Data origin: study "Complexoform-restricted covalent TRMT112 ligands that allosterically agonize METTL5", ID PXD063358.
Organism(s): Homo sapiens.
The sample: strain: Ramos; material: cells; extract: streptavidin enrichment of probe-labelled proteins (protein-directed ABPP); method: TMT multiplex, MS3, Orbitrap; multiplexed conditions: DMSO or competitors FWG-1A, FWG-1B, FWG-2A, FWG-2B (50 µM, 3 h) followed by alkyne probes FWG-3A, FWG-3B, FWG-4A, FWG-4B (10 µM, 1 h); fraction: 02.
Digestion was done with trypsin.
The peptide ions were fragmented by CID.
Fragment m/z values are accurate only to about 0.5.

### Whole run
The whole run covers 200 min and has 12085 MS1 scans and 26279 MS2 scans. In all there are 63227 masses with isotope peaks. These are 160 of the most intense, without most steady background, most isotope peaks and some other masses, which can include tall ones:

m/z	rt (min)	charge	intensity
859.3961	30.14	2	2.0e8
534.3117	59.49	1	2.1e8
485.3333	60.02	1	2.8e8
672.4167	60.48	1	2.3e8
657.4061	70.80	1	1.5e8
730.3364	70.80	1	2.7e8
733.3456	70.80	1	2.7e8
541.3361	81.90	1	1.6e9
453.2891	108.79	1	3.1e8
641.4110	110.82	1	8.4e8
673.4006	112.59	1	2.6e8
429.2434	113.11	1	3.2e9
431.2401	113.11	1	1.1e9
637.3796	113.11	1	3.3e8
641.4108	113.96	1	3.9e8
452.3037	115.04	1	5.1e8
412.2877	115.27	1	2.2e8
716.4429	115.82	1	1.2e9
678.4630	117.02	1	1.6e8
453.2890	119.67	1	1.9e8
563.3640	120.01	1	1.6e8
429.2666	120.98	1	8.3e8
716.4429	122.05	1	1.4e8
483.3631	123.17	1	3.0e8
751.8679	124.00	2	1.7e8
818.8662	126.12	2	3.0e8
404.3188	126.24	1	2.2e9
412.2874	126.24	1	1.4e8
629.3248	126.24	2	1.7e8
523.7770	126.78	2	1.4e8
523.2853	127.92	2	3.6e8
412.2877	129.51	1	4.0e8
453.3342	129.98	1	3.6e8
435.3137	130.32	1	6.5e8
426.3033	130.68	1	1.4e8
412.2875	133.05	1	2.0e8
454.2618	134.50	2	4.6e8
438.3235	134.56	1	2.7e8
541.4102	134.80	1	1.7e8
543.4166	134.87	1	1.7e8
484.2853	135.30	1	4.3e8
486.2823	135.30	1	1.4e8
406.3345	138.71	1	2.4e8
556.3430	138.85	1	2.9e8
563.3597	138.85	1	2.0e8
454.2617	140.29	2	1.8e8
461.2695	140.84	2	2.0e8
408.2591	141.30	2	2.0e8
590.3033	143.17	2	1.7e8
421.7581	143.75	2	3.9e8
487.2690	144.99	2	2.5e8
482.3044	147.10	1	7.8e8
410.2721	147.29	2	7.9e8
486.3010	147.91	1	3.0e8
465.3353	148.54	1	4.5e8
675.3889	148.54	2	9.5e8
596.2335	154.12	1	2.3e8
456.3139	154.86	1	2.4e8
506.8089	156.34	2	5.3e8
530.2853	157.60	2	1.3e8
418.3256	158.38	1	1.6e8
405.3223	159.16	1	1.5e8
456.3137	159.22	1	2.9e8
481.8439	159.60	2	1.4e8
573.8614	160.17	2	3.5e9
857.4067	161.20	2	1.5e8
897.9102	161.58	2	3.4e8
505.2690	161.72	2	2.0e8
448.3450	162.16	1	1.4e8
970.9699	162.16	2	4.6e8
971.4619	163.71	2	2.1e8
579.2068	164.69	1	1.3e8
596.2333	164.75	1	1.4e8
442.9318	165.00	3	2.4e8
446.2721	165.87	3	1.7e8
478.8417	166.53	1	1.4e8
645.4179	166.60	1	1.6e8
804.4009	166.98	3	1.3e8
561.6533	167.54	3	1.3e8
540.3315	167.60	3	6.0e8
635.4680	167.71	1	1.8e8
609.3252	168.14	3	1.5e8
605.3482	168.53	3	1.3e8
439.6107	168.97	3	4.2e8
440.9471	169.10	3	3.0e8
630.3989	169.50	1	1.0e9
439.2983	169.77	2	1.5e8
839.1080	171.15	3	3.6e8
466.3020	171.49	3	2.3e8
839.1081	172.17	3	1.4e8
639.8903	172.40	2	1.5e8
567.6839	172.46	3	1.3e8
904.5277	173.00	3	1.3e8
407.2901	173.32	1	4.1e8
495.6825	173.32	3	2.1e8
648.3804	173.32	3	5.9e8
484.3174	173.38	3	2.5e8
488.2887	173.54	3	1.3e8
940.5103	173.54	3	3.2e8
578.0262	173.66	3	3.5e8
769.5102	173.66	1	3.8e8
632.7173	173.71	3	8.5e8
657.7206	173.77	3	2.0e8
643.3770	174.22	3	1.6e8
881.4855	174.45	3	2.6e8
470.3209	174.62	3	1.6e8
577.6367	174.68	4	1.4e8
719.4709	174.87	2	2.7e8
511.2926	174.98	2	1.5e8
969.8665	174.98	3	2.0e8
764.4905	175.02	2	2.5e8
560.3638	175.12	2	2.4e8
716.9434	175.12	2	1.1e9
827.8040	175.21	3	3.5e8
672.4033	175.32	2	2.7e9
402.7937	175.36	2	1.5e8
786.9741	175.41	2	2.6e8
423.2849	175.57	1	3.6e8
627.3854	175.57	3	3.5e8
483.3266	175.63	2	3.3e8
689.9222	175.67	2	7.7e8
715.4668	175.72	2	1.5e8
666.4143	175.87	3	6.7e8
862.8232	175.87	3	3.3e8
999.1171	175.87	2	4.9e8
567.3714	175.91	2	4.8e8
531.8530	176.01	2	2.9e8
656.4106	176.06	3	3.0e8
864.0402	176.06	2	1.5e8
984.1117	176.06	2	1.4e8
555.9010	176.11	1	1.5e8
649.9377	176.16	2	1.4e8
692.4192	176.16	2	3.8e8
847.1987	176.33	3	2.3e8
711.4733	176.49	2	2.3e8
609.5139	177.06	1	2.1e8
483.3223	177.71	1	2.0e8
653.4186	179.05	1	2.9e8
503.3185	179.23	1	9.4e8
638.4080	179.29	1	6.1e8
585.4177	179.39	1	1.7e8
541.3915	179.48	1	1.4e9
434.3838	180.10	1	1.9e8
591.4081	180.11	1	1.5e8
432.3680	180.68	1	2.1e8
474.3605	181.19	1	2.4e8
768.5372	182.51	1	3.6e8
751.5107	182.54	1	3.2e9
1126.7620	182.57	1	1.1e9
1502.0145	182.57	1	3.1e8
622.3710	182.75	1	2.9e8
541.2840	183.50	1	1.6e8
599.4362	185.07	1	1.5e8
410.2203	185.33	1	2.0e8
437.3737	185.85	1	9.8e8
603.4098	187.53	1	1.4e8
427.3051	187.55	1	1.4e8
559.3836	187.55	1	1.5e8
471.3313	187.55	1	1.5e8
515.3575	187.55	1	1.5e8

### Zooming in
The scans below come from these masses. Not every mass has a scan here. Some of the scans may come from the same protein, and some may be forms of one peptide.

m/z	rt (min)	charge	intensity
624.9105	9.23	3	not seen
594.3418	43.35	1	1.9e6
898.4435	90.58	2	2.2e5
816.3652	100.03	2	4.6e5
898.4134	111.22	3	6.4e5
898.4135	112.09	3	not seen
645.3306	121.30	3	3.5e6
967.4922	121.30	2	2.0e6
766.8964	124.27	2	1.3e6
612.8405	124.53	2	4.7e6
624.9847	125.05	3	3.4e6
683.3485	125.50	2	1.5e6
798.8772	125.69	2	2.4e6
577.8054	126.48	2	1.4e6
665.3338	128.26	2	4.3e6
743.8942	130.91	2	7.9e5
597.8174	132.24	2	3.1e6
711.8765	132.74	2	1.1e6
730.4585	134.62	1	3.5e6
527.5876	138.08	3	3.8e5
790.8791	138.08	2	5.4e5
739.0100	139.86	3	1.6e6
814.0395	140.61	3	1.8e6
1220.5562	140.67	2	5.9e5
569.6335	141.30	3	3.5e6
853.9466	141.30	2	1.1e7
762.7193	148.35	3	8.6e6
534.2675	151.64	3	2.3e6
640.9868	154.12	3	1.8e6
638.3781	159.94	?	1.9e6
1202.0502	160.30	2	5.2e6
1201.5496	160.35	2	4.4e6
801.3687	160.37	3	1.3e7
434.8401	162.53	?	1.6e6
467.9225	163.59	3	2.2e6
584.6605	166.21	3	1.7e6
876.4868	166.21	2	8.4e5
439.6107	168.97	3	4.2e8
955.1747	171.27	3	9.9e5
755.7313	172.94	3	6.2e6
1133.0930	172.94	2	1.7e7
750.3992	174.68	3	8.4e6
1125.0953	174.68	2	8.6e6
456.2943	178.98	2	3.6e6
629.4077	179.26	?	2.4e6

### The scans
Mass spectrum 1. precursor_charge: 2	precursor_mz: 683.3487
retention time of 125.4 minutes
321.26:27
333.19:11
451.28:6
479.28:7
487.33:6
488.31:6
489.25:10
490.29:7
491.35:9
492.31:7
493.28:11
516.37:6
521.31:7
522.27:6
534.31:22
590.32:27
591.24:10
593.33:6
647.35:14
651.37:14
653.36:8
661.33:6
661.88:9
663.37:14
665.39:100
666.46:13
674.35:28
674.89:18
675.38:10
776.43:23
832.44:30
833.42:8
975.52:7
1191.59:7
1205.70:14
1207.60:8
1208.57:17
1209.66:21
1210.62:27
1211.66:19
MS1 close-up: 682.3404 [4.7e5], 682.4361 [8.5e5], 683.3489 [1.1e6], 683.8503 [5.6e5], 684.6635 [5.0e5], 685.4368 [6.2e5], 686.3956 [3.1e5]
Fragment assignments: 590.32: y5; 832.44: y7; 534.31: b3; 647.35: b4; 776.43: b5; 975.52: b7; 1191.59: b9; 516.37: b3-H2O; 674.35: prec-H2O^2+; 591.24: y5 isotope; 833.42: y7 isotope
Call: [+304.2071]-GGDIEAQSER
Reliability: 0.99
Other candidates: -

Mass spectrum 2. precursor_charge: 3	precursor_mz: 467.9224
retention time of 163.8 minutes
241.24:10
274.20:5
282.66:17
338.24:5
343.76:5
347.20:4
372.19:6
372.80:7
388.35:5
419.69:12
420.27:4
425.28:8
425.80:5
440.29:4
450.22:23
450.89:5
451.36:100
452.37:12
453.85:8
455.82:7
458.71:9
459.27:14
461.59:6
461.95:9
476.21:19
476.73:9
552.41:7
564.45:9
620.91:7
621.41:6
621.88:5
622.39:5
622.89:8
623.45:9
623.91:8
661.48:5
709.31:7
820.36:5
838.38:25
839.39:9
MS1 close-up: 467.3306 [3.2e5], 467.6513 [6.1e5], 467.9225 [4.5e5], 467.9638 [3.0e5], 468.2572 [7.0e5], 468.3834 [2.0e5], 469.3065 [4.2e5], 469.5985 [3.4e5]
Fragment assignments: 451.36: y1; 564.45: y2; 425.28: y8^3+; 338.24: b3; 709.31: b6; 838.38: b7; 419.69: b7^2+; 476.21: b8^2+; 459.27: y5-H2O^2+; 820.36: b7-H2O; 461.95: prec-H2O^3+; 452.37: y1 isotope; 839.39: b7 isotope
Call: EHAELEELK[+304.2071]
Reliability: 0.95
Other candidates: -

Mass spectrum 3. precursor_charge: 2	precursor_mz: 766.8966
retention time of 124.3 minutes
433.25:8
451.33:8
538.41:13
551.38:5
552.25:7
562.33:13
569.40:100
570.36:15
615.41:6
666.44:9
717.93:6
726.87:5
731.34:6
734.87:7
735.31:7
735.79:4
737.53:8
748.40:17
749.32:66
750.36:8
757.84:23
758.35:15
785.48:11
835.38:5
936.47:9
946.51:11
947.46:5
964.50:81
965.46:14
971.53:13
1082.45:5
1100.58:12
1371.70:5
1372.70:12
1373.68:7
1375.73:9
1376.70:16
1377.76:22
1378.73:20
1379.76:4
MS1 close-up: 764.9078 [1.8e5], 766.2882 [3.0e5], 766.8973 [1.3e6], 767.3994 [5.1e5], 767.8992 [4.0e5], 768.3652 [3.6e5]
Fragment assignments: 569.40: y5; 785.48: y7; 971.53: y9; 1100.58: y10; 433.25: b1; 562.33: b2; 748.40: b4; 835.38: b5; 964.50: b6; 551.38: y5-H2O; 1082.45: y10-H2O; 731.34: b4-NH3; 946.51: b6-H2O; 936.47: a6; 757.84: prec-H2O^2+; 570.36: y5 isotope; 965.46: b6 isotope
Call: [+304.2071]-QEGESEPPVTR
Reliability: 0.99
Other candidates: -

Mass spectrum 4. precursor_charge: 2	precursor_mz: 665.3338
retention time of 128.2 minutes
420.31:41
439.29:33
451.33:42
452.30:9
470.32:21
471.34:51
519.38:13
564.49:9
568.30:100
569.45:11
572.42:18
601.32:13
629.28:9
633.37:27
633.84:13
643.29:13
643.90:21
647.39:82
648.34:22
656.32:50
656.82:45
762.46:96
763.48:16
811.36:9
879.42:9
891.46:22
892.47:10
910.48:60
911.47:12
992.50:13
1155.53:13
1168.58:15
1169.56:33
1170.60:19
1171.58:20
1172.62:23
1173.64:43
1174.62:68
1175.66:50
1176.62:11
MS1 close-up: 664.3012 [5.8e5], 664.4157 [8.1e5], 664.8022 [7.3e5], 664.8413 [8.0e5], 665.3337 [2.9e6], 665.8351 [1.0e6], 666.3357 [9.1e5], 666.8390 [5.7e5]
Fragment assignments: 439.29: y3; 568.30: y4; 811.36: y6; 910.48: y7; 420.31: b1; 519.38: b2; 647.39: b3; 762.46: b4; 891.46: b5; 992.50: b6; 1155.53: b7; 656.32: prec-H2O^2+; 569.45: y4 isotope; 648.34: b3 isotope; 763.48: b4 isotope; 911.47: y7 isotope
Call: [+304.2071]-DVQDETYR
Reliability: 0.99
Other candidates: -

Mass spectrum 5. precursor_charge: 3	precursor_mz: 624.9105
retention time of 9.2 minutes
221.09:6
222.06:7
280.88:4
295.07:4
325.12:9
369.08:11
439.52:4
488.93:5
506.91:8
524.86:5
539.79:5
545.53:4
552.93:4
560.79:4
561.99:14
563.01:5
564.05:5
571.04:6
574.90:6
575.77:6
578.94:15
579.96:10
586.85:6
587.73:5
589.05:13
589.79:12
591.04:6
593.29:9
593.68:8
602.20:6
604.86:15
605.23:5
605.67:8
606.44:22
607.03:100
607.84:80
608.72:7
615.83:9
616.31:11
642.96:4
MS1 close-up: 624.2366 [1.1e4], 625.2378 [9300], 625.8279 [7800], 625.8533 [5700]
Fragment assignments: none
Call: unknown

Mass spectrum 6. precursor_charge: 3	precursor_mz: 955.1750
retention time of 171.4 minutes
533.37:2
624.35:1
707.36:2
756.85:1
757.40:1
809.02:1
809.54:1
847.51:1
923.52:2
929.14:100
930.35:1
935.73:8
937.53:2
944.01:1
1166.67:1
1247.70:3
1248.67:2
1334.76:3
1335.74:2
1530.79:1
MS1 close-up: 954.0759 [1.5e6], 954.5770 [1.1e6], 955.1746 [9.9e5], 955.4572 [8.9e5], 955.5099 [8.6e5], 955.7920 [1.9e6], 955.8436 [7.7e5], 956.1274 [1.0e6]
Fragment assignments: 1247.70: y12; 1248.67: y12 isotope
Call: [+304.2071]-TPAALAALSLTGSGTPPTAANYPSSSR
Reliability: 0.60
Other candidates: -

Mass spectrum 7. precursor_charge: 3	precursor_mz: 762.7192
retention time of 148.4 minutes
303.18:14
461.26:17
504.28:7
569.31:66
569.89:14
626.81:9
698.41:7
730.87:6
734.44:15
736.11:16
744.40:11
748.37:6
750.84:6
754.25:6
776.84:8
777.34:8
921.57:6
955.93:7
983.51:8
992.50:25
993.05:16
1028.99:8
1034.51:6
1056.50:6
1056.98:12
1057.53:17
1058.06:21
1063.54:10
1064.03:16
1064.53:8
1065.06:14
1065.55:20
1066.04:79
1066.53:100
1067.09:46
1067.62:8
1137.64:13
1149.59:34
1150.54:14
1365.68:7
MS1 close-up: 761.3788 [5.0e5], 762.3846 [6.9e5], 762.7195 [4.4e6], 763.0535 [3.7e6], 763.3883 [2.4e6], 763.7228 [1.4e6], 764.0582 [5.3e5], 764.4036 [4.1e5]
Fragment assignments: 303.18: y2; 921.57: y5; 1137.64: y7; 569.31: y7^2+; 626.81: y8^2+; 748.37: y10^2+; 776.84: y11^2+; 955.93: y14^2+; 504.28: b2; 734.44: b4; 1034.51: b7; 1149.59: b8; 1365.68: b10; 992.50: b13^2+; 1056.98: b14^2+; 983.51: b13-H2O^2+; 461.26: y5^2+ or y9^3+; 1150.54: b8 isotope
Call: [+304.2071]-AQTEGNEDSEGK[+304.2071]EQR
Reliability: 0.99
Other candidates: -

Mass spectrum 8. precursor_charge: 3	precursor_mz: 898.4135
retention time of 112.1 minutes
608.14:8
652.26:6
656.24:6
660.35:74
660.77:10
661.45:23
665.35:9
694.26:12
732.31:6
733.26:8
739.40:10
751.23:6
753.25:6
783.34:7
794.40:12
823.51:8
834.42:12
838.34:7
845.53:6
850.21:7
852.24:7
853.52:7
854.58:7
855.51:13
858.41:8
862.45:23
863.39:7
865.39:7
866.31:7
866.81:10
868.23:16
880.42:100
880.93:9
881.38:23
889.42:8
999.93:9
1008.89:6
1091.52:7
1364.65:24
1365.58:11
Fragment assignments: 660.35: y6; 866.81: y18^2+; 794.40: b5; 1091.52: b8; 1364.65: b11; 858.41: y8-NH3; 665.35: y14^2+ or a4; 1365.58: b11 isotope
Call: [+304.2071]-SEDGTPAEDGTPAATGGSQPPSM[+15.9949]GR
Reliability: 0.60
Other candidates: -

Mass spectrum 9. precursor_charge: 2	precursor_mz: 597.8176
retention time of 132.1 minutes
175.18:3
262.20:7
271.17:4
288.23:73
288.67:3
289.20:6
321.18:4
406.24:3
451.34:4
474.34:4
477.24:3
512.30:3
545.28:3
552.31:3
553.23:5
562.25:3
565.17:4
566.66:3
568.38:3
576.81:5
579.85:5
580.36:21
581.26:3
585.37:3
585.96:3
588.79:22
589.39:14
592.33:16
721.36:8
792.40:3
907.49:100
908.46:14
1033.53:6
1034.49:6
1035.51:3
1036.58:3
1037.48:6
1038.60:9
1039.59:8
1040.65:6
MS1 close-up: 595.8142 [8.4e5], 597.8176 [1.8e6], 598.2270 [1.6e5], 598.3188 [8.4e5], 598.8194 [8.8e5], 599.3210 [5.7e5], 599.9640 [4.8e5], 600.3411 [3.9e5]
Fragment assignments: 175.18: y1; 288.23: y2; 474.34: y4; 406.24: b1; 477.24: b2; 592.33: b3; 721.36: b4; 792.40: b5; 907.49: b6; 271.17: y2-NH3; 585.37: y5-H2O; 588.79: prec-H2O^2+; 908.46: b6 isotope
Call: [+304.2071]-TADEADLR
Reliability: 0.99
Other candidates: -

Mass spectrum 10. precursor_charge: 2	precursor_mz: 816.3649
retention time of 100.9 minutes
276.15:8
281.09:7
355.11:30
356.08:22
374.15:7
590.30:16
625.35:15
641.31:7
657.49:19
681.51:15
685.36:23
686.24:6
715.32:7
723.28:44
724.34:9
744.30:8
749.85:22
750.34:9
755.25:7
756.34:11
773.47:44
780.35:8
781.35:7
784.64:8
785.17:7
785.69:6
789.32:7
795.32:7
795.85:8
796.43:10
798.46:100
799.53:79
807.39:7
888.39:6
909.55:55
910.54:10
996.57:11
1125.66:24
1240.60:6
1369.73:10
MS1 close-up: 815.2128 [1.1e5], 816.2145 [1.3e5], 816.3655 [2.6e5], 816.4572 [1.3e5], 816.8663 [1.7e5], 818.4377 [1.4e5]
Fragment assignments: 723.28: y6; 681.51: b4; 796.43: b5; 909.55: b6; 996.57: b7; 1125.66: b8; 1240.60: b9; 1369.73: b10; 374.15: y3-H2O; 807.39: prec-H2O^2+; 724.34: y6 isotope; 910.54: b6 isotope
Call: [+304.2071]-AAAYDISEDEED
Reliability: 0.99
Other candidates: -

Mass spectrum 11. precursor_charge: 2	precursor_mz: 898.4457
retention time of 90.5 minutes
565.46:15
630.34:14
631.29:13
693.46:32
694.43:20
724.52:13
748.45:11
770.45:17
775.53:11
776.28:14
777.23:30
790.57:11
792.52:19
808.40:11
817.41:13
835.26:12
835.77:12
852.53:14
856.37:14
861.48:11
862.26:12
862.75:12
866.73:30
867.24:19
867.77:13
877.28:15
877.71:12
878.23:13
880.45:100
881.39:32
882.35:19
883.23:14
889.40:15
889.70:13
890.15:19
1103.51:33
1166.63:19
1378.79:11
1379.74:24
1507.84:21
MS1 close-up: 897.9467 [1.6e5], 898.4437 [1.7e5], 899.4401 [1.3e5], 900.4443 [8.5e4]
Fragment assignments: 776.28: y6; 890.15: y7; 777.23: b5
Call: [+304.2071]-NALSSENSRDENR
Reliability: 0.90
Other candidates: -

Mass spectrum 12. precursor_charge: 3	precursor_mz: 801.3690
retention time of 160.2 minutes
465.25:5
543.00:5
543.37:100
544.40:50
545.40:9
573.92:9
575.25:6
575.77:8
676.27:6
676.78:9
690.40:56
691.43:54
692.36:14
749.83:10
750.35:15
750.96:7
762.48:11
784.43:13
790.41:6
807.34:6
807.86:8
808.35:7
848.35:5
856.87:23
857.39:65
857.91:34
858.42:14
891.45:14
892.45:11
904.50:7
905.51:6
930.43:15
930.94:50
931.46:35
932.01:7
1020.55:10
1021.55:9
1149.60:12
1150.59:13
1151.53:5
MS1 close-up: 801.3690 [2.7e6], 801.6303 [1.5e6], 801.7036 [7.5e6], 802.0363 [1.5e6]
Fragment assignments: 543.37: y5; 690.40: y6; 904.50: y8; 762.48: b5; 891.45: b6; 1020.55: b7; 1149.60: b8; 676.78: b10^2+; 749.83: b11^2+; 807.34: b12^2+; 930.43: b14^2+; 856.87: b13^2+ or y15^2+
Call: [+304.2071]-AEGEAEEESDFDVFPSSPR
Reliability: 0.90
Other candidates: -

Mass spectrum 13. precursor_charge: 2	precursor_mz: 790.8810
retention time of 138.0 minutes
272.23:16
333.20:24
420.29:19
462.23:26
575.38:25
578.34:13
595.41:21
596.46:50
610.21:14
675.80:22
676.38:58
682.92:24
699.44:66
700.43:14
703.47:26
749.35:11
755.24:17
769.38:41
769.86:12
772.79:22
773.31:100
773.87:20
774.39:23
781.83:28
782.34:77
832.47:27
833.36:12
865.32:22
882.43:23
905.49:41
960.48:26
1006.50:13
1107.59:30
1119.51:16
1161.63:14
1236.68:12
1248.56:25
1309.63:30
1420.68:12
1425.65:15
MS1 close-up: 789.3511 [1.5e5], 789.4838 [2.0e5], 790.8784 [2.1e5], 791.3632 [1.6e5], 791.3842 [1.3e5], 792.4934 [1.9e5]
Fragment assignments: 272.23: y2; 676.38: y6; 1161.63: y10; 420.29: b1; 905.49: b5; 1309.63: b9; 773.31: b4-NH3 or y7-H2O; 782.34: prec-H2O^2+
Call: [+304.2071]-DIQEDSGMEPR
Reliability: 0.90
Other candidates: -

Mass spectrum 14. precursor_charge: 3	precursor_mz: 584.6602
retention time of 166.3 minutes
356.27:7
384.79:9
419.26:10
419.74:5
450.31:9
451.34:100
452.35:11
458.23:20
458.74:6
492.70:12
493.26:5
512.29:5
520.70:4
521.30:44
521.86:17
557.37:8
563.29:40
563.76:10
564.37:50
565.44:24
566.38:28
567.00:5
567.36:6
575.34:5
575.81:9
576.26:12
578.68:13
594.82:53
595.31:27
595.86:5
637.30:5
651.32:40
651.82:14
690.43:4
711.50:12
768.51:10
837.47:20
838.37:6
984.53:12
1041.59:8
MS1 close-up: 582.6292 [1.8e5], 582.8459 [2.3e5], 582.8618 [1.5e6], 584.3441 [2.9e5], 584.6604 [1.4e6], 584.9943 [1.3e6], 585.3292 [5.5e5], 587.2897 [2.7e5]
Fragment assignments: 451.34: y1; 564.37: y2; 711.50: y3; 356.27: y3^2+; 768.51: y4; 384.79: y4^2+; 458.23: y5^2+; 576.26: b3; 690.43: b5; 837.47: b6; 419.26: b6^2+; 984.53: b7; 492.70: b7^2+; 1041.59: b8; 521.30: b8^2+; 594.82: b9^2+; 651.32: b10^2+; 512.29: b8-H2O^2+; 578.68: prec-H2O^3+; 452.35: y1 isotope; 565.44: y2 isotope; 838.37: b6 isotope
Call: [+304.2071]-GTLGGM[+15.9949]FGM[+15.9949]LK[+304.2071]
Reliability: 0.99
Other candidates: -

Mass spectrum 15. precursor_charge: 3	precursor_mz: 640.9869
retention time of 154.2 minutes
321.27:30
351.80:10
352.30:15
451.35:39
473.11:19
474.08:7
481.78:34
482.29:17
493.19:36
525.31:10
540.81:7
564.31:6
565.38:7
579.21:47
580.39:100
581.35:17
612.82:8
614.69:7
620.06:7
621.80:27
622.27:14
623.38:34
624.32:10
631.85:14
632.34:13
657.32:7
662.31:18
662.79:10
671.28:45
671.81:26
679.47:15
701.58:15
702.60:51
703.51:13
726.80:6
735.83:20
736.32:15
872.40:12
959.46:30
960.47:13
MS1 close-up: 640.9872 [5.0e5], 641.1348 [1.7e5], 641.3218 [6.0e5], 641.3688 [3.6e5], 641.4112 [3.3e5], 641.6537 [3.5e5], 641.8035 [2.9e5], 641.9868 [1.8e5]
Fragment assignments: 451.35: y1; 580.39: y2; 679.47: y3; 481.78: y6^2+; 564.31: y13^3+; 872.40: b9; 959.46: b10; 621.80: b13^2+; 671.28: b14^2+; 735.83: b15^2+; 612.82: b13-H2O^2+; 726.80: b15-H2O^2+; 525.31: b6-H2O or y7^2+; 662.31: b14-H2O^2+ or y3-NH3; 581.35: y2 isotope; 960.47: b10 isotope
Call: SSGHSSSELSPDAVEK[+304.2071]
Reliability: 0.90
Other candidates: -

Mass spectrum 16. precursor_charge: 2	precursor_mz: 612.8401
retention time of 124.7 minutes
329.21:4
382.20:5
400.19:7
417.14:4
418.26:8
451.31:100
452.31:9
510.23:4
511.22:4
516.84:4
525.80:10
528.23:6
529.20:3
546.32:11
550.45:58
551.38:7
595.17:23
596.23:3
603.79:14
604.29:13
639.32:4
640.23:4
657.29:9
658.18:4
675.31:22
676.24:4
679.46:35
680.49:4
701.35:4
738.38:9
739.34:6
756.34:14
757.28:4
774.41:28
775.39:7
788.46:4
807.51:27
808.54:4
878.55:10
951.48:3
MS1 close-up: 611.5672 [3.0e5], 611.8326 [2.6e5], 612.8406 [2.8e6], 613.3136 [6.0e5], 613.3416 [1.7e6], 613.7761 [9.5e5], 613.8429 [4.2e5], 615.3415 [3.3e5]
Fragment assignments: 451.31: y1; 550.45: y2; 679.46: y3; 807.51: y4; 878.55: y5; 525.80: y7^2+; 418.26: b5; 546.32: b6; 675.31: b7; 774.41: b8; 329.21: b4-H2O; 400.19: b5-H2O; 528.23: b6-H2O; 657.29: b7-H2O; 756.34: b8-H2O; 603.79: prec-H2O^2+; 452.31: y1 isotope; 551.38: y2 isotope; 658.18: b7-H2O isotope; 676.24: b7 isotope; 680.49: y3 isotope; 775.39: b8 isotope; 808.54: y4 isotope
Call: SSTAAQEVK[+304.2071]
Reliability: 0.99
Other candidates: -

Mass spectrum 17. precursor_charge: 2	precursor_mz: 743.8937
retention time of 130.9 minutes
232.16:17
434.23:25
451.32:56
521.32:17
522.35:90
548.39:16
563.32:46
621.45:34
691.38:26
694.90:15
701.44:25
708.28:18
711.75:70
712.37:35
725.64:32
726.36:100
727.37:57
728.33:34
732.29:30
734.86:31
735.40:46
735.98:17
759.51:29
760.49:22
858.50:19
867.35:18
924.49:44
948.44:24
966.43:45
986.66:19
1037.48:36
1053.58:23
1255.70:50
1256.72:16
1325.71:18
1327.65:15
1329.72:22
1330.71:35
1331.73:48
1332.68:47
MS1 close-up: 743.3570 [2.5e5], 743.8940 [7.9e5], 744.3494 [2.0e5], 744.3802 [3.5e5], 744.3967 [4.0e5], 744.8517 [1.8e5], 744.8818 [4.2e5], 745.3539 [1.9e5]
Fragment assignments: 232.16: y2; 728.33: y7; 924.49: y9; 1053.58: y10; 434.23: b1; 563.32: b2; 759.51: b4; 858.50: b5; 986.66: b6; 1255.70: b9; 734.86: prec-H2O^2+; 1256.72: b9 isotope
Call: [+304.2071]-EEPVVQGPDGR
Reliability: 0.99
Other candidates: -

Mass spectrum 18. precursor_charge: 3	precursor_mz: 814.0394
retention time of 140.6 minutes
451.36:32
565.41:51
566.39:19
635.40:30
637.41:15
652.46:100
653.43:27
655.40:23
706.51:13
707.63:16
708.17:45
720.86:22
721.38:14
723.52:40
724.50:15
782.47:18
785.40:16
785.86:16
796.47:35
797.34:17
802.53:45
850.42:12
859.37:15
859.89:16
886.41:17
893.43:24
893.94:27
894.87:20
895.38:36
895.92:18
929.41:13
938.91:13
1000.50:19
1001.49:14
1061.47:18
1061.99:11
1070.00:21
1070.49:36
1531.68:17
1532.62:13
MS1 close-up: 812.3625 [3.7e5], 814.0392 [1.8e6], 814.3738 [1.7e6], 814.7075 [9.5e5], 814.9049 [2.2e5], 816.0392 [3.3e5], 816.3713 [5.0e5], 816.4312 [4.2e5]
Fragment assignments: 451.36: y1; 565.41: y2; 652.46: y3; 723.52: y4; 720.86: y10^2+; 785.40: y11^2+; 893.43: y13^2+; 1070.00: y17^2+; 655.40: b7; 1000.50: b10; 1531.68: b15; 859.37: b16^2+; 706.51: y4-NH3; 637.41: b7-H2O; 929.41: b18-H2O^2+ or y14^2+; 653.43: y3 isotope; 724.50: y4 isotope; 1001.49: b10 isotope; 1532.62: b15 isotope
Call: TSIPNAASEEGDEDDWASNK[+304.2071]
Reliability: 0.99
Other candidates: -

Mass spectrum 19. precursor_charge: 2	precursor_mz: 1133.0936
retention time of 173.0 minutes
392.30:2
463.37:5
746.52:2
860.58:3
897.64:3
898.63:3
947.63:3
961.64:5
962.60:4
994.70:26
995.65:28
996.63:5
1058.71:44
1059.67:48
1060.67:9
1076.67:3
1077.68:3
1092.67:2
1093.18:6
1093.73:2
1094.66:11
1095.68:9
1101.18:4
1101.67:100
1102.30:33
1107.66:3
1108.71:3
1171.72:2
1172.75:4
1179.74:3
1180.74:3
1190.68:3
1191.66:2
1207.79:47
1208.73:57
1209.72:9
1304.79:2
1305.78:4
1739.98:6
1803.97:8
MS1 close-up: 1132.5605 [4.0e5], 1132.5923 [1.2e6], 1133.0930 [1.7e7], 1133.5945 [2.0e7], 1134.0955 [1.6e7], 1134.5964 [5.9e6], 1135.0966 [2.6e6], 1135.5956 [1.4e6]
Fragment assignments: 961.64: y9; 1058.71: y10; 1171.72: y11; 392.30: b1; 463.37: b2; 746.52: b4; 860.58: b5; 947.63: b6; 1094.66: b7; 1207.79: b8; 1304.79: b9; 1076.67: b7-H2O; 1077.68: b7-NH3; 1190.68: b8-NH3; 1179.74: a8; 1095.68: b7 isotope; 1191.66: b8-NH3 isotope
Call: [+304.2071]-SAPWNSFLPPPPPM[+15.9949]PGPR
Reliability: 0.90
Other candidates: -

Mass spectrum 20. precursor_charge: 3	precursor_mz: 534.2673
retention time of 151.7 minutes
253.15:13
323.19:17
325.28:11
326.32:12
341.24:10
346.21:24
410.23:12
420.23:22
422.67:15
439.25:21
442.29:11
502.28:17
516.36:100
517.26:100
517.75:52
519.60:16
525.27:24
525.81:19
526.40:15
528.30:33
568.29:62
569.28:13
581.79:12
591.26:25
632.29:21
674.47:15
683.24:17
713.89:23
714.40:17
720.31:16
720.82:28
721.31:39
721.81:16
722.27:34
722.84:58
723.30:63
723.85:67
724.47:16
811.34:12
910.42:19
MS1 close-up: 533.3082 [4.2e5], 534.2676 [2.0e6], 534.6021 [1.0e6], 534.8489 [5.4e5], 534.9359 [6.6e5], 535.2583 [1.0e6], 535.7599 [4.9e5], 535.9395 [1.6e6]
Relative to scan 4, the neutral mass is about 271.13 Da heavier. The peaks in common include that scan's b1, y3, y4, y6 and y7.
Fragment assignments: 439.25: y3; 568.29: y4; 683.24: y5; 811.34: y6; 910.42: y7; 591.26: y9^2+; 420.23: b1; 346.21: b3^2+; 517.75: b6^2+; 581.79: b7^2+; 632.29: b8^2+; 713.89: b9^2+; 528.30: prec-H2O^3+; 569.28: y4 isotope
Call: [+304.2071]-DRDVQDETYR
Reliability: 0.99
Other candidates: -

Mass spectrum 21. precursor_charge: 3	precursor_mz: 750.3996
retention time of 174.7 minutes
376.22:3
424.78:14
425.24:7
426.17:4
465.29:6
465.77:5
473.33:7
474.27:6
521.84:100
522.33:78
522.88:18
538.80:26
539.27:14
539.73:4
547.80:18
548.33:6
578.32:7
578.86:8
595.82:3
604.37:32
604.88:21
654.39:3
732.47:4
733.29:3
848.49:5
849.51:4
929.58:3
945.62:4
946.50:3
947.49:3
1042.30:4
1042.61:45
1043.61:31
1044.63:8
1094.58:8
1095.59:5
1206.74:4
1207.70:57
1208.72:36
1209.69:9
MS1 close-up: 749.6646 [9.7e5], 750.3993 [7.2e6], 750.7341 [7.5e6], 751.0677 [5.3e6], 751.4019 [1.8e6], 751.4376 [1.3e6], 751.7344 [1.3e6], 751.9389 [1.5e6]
Compared with scan 19, this peptide measures about 16.00 Da lighter. The peaks in common include that scan's b7 and b8. Moved by the same mass: that scan's y9 to 945.62, y10 to 1042.61.
Fragment assignments: 654.39: y6; 376.22: y7^2+; 848.49: y8; 424.78: y8^2+; 945.62: y9; 473.33: y9^2+; 1042.61: y10; 521.84: y10^2+; 578.32: y11^2+; 1094.58: b7; 547.80: b7^2+; 1207.70: b8; 604.37: b8^2+; 539.27: y5-H2O; 946.50: y9 isotope; 1043.61: y10 isotope; 1095.59: b7 isotope; 1208.72: b8 isotope
Call: [+304.2071]-SAPWNSFLPPPPPMPGPR
Reliability: 0.99
Other candidates: -

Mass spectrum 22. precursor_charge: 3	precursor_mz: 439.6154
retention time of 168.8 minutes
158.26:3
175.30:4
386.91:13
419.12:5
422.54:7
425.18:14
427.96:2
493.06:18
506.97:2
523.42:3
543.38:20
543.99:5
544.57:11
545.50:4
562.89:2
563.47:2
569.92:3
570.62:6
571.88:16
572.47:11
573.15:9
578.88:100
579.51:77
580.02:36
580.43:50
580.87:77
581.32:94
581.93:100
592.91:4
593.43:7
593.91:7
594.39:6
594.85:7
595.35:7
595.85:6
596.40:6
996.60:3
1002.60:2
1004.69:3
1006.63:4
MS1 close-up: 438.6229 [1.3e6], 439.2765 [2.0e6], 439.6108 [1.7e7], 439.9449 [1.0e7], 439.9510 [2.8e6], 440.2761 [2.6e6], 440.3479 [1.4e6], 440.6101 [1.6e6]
Fragment assignments: 175.30: y1; 523.42: b7^2+; 571.88: b8^2+; 562.89: b8-H2O^2+; 543.38: y5 or b2-NH3
Call: [+304.2071]-RVTIASLPR
Reliability: 0.50
Other candidates: -

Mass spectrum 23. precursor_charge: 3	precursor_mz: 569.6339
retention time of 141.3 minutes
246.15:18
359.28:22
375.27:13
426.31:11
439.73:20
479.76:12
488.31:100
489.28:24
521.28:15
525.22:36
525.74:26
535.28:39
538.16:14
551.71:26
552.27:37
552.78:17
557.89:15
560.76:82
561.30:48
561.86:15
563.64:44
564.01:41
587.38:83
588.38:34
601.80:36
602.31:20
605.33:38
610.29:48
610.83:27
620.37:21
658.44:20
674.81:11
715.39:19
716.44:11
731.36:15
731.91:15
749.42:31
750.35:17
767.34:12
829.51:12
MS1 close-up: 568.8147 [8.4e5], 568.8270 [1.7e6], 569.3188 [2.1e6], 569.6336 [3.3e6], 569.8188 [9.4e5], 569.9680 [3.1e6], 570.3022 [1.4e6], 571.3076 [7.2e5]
Fragment assignments: 246.15: y2; 359.28: y3; 488.31: y4; 587.38: y5; 658.44: y6; 715.39: y7; 829.51: y8; 479.76: y9^2+; 521.28: b2; 620.37: b3; 749.42: b4; 525.22: b7^2+; 560.76: b8^2+; 610.29: b9^2+; 674.81: b10^2+; 731.36: b4-H2O or b11^2+; 563.64: prec-H2O^3+; 489.28: y4 isotope; 588.38: y5 isotope; 716.44: y7 isotope; 750.35: b4 isotope
Call: [+304.2071]-SEVEENGAVEIAR
Reliability: 0.99
Other candidates: -

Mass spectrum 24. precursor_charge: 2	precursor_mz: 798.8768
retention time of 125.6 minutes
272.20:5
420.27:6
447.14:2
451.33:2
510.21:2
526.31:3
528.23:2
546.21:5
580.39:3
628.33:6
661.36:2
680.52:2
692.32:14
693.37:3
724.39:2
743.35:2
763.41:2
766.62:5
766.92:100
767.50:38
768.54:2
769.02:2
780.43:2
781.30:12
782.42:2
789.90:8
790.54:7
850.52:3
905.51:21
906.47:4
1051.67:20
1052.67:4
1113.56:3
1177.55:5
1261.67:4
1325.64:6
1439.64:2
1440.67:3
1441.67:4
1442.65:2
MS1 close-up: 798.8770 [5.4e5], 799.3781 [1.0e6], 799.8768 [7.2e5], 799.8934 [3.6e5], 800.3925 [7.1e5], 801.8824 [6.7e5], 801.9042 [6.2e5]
Against scan 13, this peptide measures about 15.99 Da heavier. Shared peaks include scan 13's b1, b5 and y2. Moved by the same mass: that scan's b9 to 1325.64, y6 to 692.32, y10 to 1177.55.
Fragment assignments: 272.20: y2; 692.32: y6; 1177.55: y10; 420.27: b1; 661.36: b3; 790.54: b4; 905.51: b5; 1325.64: b9; 580.39: y10-H2O^2+; 789.90: prec-H2O^2+; 693.37: y6 isotope; 906.47: b5 isotope
Call: [+304.2071]-DIQEDSGM[+15.9949]EPR
Reliability: 0.99
Other candidates: -

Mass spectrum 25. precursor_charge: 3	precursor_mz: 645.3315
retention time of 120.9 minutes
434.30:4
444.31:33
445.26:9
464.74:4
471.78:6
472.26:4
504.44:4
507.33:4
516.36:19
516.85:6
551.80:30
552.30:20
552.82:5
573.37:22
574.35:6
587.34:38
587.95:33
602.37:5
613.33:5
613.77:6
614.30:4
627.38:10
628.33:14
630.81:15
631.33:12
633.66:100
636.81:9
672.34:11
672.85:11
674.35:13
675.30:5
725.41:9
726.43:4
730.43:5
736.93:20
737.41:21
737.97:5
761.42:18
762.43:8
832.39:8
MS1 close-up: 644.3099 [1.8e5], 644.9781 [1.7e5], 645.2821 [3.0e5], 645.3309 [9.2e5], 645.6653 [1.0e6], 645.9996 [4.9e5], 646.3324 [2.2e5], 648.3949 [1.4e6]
Fragment assignments: 444.31: y4; 573.37: y5; 674.35: y6; 761.42: y7; 832.39: y8; 434.30: b1; 602.37: b3; 730.43: b4; 551.80: b8^2+; 587.34: b9^2+; 630.81: b10^2+; 672.34: b11-H2O^2+; 736.93: b12-H2O^2+; 445.26: y4 isotope; 675.30: y6 isotope; 762.43: y7 isotope
Call: [+304.2071]-EPAQTEAAASTEPATR
Reliability: 0.99
Other candidates: -

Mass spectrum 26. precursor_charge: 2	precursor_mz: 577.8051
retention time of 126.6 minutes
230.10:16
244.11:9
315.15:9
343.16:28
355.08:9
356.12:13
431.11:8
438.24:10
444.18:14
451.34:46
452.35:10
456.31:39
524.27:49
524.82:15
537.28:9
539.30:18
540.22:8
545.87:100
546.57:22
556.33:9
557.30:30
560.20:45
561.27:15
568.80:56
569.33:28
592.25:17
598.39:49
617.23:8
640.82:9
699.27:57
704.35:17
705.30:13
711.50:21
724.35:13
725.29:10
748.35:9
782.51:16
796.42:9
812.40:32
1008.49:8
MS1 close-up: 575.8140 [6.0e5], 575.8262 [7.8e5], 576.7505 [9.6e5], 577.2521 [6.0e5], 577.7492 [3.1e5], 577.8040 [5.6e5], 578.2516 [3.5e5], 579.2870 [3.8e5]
Fragment assignments: 451.34: y1; 598.39: y2; 711.50: y3; 782.51: y4; 456.31: y5^2+; 244.11: b2; 444.18: b4; 557.30: b5; 704.35: b6; 355.08: b3-H2O; 356.12: b3-NH3; 539.30: b5-H2O; 568.80: prec-H2O^2+; 452.35: y1 isotope
Call: DQEALM[+15.9949]K[+304.2071]
Reliability: 0.99
Other candidates: -

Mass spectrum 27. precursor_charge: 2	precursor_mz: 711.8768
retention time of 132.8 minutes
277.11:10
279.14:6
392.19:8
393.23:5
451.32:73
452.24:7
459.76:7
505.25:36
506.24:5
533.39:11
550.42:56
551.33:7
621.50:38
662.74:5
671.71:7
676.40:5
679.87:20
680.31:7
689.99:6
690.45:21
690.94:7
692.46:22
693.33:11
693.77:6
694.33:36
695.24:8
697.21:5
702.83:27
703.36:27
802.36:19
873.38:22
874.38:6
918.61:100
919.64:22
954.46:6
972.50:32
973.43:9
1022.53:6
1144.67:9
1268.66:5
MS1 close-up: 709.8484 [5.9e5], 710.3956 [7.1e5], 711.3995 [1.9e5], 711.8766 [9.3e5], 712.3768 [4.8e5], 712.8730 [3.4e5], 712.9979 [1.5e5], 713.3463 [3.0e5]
Fragment assignments: 451.32: y1; 550.42: y2; 621.50: y3; 692.46: y4; 918.61: y6; 459.76: y6^2+; 505.25: b4; 802.36: b7; 873.38: b8; 972.50: b9; 954.46: b9-H2O; 533.39: y2-NH3 or y7^2+; 702.83: prec-H2O^2+; 452.24: y1 isotope; 506.24: b4 isotope; 551.33: y2 isotope; 693.33: y4 isotope; 874.38: b8 isotope; 919.64: y6 isotope; 973.43: b9 isotope
Call: IDEM[+15.9949]PEAAVK[+304.2071]
Reliability: 0.99
Other candidates: -

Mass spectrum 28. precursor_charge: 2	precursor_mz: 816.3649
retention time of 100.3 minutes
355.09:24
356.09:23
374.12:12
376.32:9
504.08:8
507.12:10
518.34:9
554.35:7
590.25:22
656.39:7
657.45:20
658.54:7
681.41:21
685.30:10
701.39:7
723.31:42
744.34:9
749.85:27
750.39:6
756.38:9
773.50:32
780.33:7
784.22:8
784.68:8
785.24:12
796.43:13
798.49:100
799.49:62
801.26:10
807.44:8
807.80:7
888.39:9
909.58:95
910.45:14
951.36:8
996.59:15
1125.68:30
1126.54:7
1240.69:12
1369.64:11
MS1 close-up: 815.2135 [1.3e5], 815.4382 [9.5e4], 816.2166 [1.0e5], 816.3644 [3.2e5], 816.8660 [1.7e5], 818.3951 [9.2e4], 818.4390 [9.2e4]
The same precursor as scan 10. Shared peaks include that scan's b4, b5, b6, b7, b8, b9, b10 and y6.
Fragment assignments: 507.12: y4; 723.31: y6; 951.36: y8; 376.32: b1; 518.34: b3; 681.41: b4; 796.43: b5; 909.58: b6; 996.59: b7; 1125.68: b8; 1240.69: b9; 1369.64: b10; 374.12: y3-H2O; 807.44: prec-H2O^2+; 910.45: b6 isotope; 1126.54: b8 isotope
Call: [+304.2071]-AAAYDISEDEED
Reliability: 0.99
Other candidates: -

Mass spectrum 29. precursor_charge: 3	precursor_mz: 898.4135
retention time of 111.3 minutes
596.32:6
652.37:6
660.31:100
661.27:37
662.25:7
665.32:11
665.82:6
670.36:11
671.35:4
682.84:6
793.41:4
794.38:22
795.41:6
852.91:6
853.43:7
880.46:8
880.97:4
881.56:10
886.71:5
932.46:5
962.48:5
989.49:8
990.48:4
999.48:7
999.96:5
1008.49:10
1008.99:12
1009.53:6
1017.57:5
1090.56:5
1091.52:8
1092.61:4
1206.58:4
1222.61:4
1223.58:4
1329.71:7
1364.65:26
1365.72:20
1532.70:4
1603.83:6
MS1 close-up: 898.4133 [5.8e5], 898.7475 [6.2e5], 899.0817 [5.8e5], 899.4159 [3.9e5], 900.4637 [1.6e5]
Fragment assignments: 660.31: y6; 932.46: y9; 989.49: y10; 1090.56: y11; 1329.71: y14; 665.32: y14^2+; 794.38: b5; 962.48: b7; 1091.52: b8; 1206.58: b9; 1364.65: b11; 1532.70: b13; 1603.83: b14; 852.91: b15^2+; 881.56: b16^2+; 1017.57: b19^2+; 1008.49: b19-H2O^2+; 1222.61: b23-H2O^2+; 661.27: y6 isotope; 795.41: b5 isotope; 990.48: y10 isotope; 1092.61: b8 isotope; 1365.72: b11 isotope
Call: [+304.2071]-SEDGTPAEDGTPAATGGSQPPSM[+15.9949]GR
Reliability: 0.90
Other candidates: -

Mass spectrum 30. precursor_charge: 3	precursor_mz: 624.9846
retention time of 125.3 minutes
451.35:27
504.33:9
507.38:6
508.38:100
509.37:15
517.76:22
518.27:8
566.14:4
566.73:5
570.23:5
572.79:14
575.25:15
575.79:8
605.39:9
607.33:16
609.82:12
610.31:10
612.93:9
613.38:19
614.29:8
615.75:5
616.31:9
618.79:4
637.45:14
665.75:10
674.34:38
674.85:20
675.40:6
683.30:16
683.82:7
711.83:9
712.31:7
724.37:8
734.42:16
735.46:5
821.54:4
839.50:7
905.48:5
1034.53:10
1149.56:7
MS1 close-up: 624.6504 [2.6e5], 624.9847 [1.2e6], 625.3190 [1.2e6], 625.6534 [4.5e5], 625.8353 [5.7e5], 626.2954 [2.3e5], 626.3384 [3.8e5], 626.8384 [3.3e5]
Against scan 7, this peptide measures about 413.20 Da lighter. Recurring here: that scan's b2, b4, b7 and b8. Moved by the same mass, divided by the ion's charge: scan 7's y5 to 508.38 (y2 here), y7 to 724.37 (y4 here), y11^2+ to 570.23 (y8^2+ here).
Fragment assignments: 451.35: y1; 508.38: y2; 637.45: y3; 724.37: y4; 839.50: y5; 570.23: y8^2+; 504.33: b2; 605.39: b3; 734.42: b4; 905.48: b6; 1034.53: b7; 517.76: b7^2+; 1149.56: b8; 575.25: b8^2+; 618.79: b9^2+; 683.30: b10^2+; 711.83: b11^2+; 821.54: y5-H2O; 609.82: b9-H2O^2+; 674.34: b10-H2O^2+; 509.37: y2 isotope; 735.46: b4 isotope
Call: [+304.2071]-AQTEGNEDSEGK[+304.2071]
Reliability: 0.99
Other candidates: -

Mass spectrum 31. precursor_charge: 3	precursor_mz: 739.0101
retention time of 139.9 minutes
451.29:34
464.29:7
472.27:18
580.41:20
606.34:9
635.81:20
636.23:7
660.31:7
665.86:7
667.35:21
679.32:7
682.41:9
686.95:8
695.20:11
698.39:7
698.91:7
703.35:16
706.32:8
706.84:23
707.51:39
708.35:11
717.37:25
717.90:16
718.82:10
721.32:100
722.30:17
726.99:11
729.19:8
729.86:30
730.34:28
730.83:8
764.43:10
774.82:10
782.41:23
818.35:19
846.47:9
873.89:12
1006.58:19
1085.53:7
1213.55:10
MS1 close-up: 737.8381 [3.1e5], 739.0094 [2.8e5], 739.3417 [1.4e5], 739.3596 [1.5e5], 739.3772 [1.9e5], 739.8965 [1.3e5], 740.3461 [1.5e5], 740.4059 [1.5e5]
Fragment assignments: 451.29: y1; 580.41: y2; 667.35: y3; 782.41: y4; 695.20: y9^2+; 698.39: b3; 1085.53: b6; 1213.55: b7; 635.81: b8^2+; 717.37: b9^2+; 774.82: b10^2+; 818.35: b11^2+; 764.43: y4-H2O; 873.89: b12-H2O^2+
Call: [+304.2071]-DYDEEEQGYDSEK[+304.2071]
Reliability: 0.99
Other candidates: -

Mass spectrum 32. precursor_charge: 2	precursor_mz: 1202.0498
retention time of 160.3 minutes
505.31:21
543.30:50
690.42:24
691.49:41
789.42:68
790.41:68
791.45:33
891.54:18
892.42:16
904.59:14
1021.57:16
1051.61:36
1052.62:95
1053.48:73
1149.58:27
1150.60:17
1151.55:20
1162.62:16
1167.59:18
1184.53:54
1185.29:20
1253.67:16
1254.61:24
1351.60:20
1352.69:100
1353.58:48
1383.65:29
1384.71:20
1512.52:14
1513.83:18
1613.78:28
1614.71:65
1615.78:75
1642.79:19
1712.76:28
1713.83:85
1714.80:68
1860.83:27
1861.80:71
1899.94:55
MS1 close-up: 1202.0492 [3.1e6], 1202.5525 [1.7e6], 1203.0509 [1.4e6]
Fragment assignments: 543.30: y5; 690.42: y6; 789.42: y7; 904.59: y8; 1051.61: y9; 1253.67: y11; 505.31: b2; 691.49: b4; 891.54: b6; 1149.58: b8; 1351.60: b10; 1613.78: b12; 1712.76: b13; 1150.60: b8 isotope
Call: [+304.2071]-AEGEAEEESDFDVFPSSPR isolated at M+1
Reliability: 0.99
Other candidates: -

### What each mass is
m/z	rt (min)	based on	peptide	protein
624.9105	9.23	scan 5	unknown	-
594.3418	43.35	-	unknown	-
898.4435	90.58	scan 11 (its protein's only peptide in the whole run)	[+304.2071]-NALSSENSRDENR	OSBPL3 (rests on one peptide)
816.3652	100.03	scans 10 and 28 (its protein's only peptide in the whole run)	[+304.2071]-AAAYDISEDEED	PCYT1A (rests on one peptide)
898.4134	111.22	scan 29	[+304.2071]-SEDGTPAEDGTPAATGGSQPPSM[+15.9949]GR	MYBBP1A
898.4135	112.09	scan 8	[+304.2071]-SEDGTPAEDGTPAATGGSQPPSM[+15.9949]GR (uncertain)	MYBBP1A, if the peptide is right
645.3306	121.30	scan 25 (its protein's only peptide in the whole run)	[+304.2071]-EPAQTEAAASTEPATR	DDX51 (rests on one peptide)
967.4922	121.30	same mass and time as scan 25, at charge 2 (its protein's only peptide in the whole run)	[+304.2071]-EPAQTEAAASTEPATR	DDX51 (rests on one peptide)
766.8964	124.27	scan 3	[+304.2071]-QEGESEPPVTR	TRMT2A
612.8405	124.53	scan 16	SSTAAQEVK[+304.2071]	RCC2
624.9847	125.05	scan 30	[+304.2071]-AQTEGNEDSEGK[+304.2071]	STARD7
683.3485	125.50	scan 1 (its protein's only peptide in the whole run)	[+304.2071]-GGDIEAQSER	ANKHD1 (rests on one peptide)
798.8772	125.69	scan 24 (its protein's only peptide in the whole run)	[+304.2071]-DIQEDSGM[+15.9949]EPR	ZMPSTE24 (rests on one peptide)
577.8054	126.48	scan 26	DQEALM[+15.9949]K[+304.2071]	MYBBP1A
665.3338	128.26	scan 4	[+304.2071]-DVQDETYR	PUS1
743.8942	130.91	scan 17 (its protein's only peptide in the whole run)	[+304.2071]-EEPVVQGPDGR	FANCE (rests on one peptide)
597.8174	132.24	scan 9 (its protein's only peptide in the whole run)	[+304.2071]-TADEADLR	RECQL5 (rests on one peptide)
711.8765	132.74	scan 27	IDEM[+15.9949]PEAAVK[+304.2071]	HDGF
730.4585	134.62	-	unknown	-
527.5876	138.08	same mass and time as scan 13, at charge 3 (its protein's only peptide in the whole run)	[+304.2071]-DIQEDSGMEPR	ZMPSTE24 (rests on one peptide)
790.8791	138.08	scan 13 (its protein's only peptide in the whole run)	[+304.2071]-DIQEDSGMEPR	ZMPSTE24 (rests on one peptide)
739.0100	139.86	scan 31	[+304.2071]-DYDEEEQGYDSEK[+304.2071]	SRSF11
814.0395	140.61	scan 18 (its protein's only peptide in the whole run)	TSIPNAASEEGDEDDWASNK[+304.2071]	WEE1 (rests on one peptide)
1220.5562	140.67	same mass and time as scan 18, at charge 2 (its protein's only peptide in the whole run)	TSIPNAASEEGDEDDWASNK[+304.2071]	WEE1 (rests on one peptide)
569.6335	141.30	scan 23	[+304.2071]-SEVEENGAVEIAR	PRKAR2B
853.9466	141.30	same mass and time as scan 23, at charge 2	[+304.2071]-SEVEENGAVEIAR	PRKAR2B
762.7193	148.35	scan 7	[+304.2071]-AQTEGNEDSEGK[+304.2071]EQR	STARD7
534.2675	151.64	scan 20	[+304.2071]-DRDVQDETYR	PUS1
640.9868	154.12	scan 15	SSGHSSSELSPDAVEK[+304.2071]	SRRM2
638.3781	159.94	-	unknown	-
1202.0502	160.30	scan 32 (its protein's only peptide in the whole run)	[+304.2071]-AEGEAEEESDFDVFPSSPR isolated at M+1	CDC37L1 (rests on one peptide)
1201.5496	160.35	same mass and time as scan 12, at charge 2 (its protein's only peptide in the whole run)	[+304.2071]-AEGEAEEESDFDVFPSSPR	CDC37L1 (rests on one peptide)
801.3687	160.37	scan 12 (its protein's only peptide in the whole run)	[+304.2071]-AEGEAEEESDFDVFPSSPR	CDC37L1 (rests on one peptide)
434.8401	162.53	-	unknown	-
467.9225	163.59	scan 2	EHAELEELK[+304.2071]	IRAG2
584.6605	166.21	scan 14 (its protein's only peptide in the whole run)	[+304.2071]-GTLGGM[+15.9949]FGM[+15.9949]LK[+304.2071]	SRPRA (rests on one peptide)
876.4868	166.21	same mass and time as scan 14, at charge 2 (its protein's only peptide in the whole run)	[+304.2071]-GTLGGM[+15.9949]FGM[+15.9949]LK[+304.2071]	SRPRA (rests on one peptide)
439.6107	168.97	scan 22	[+304.2071]-RVTIASLPR (uncertain)	IRAG2, if the peptide is right
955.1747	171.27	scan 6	[+304.2071]-TPAALAALSLTGSGTPPTAANYPSSSR (uncertain)	SRRM2, if the peptide is right
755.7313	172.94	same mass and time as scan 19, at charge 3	[+304.2071]-SAPWNSFLPPPPPM[+15.9949]PGPR	SMN1
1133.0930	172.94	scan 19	[+304.2071]-SAPWNSFLPPPPPM[+15.9949]PGPR	SMN1
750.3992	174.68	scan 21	[+304.2071]-SAPWNSFLPPPPPMPGPR	SMN1
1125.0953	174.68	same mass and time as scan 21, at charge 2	[+304.2071]-SAPWNSFLPPPPPMPGPR	SMN1
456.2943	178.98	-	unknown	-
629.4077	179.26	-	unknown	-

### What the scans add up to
- Scans 4 and 20: 2 peptides of Pseudouridylate synthase 1 homolog (PUS1, Q9Y606). These scans cover residues 214-223 of its 427 residues.
- Scans 7 and 30: 2 peptides of StAR-related lipid transfer protein 7, mitochondrial (STARD7, Q9NQZ5). These scans cover residues 126-140 of its 370 residues.
- Scans 26 and 29: 2 peptides of Myb-binding protein 1A (MYBBP1A, Q9BQG0). These scans cover residues 152-158 and 1186-1210 of its 1328 residues. Scan 8 may belong here too.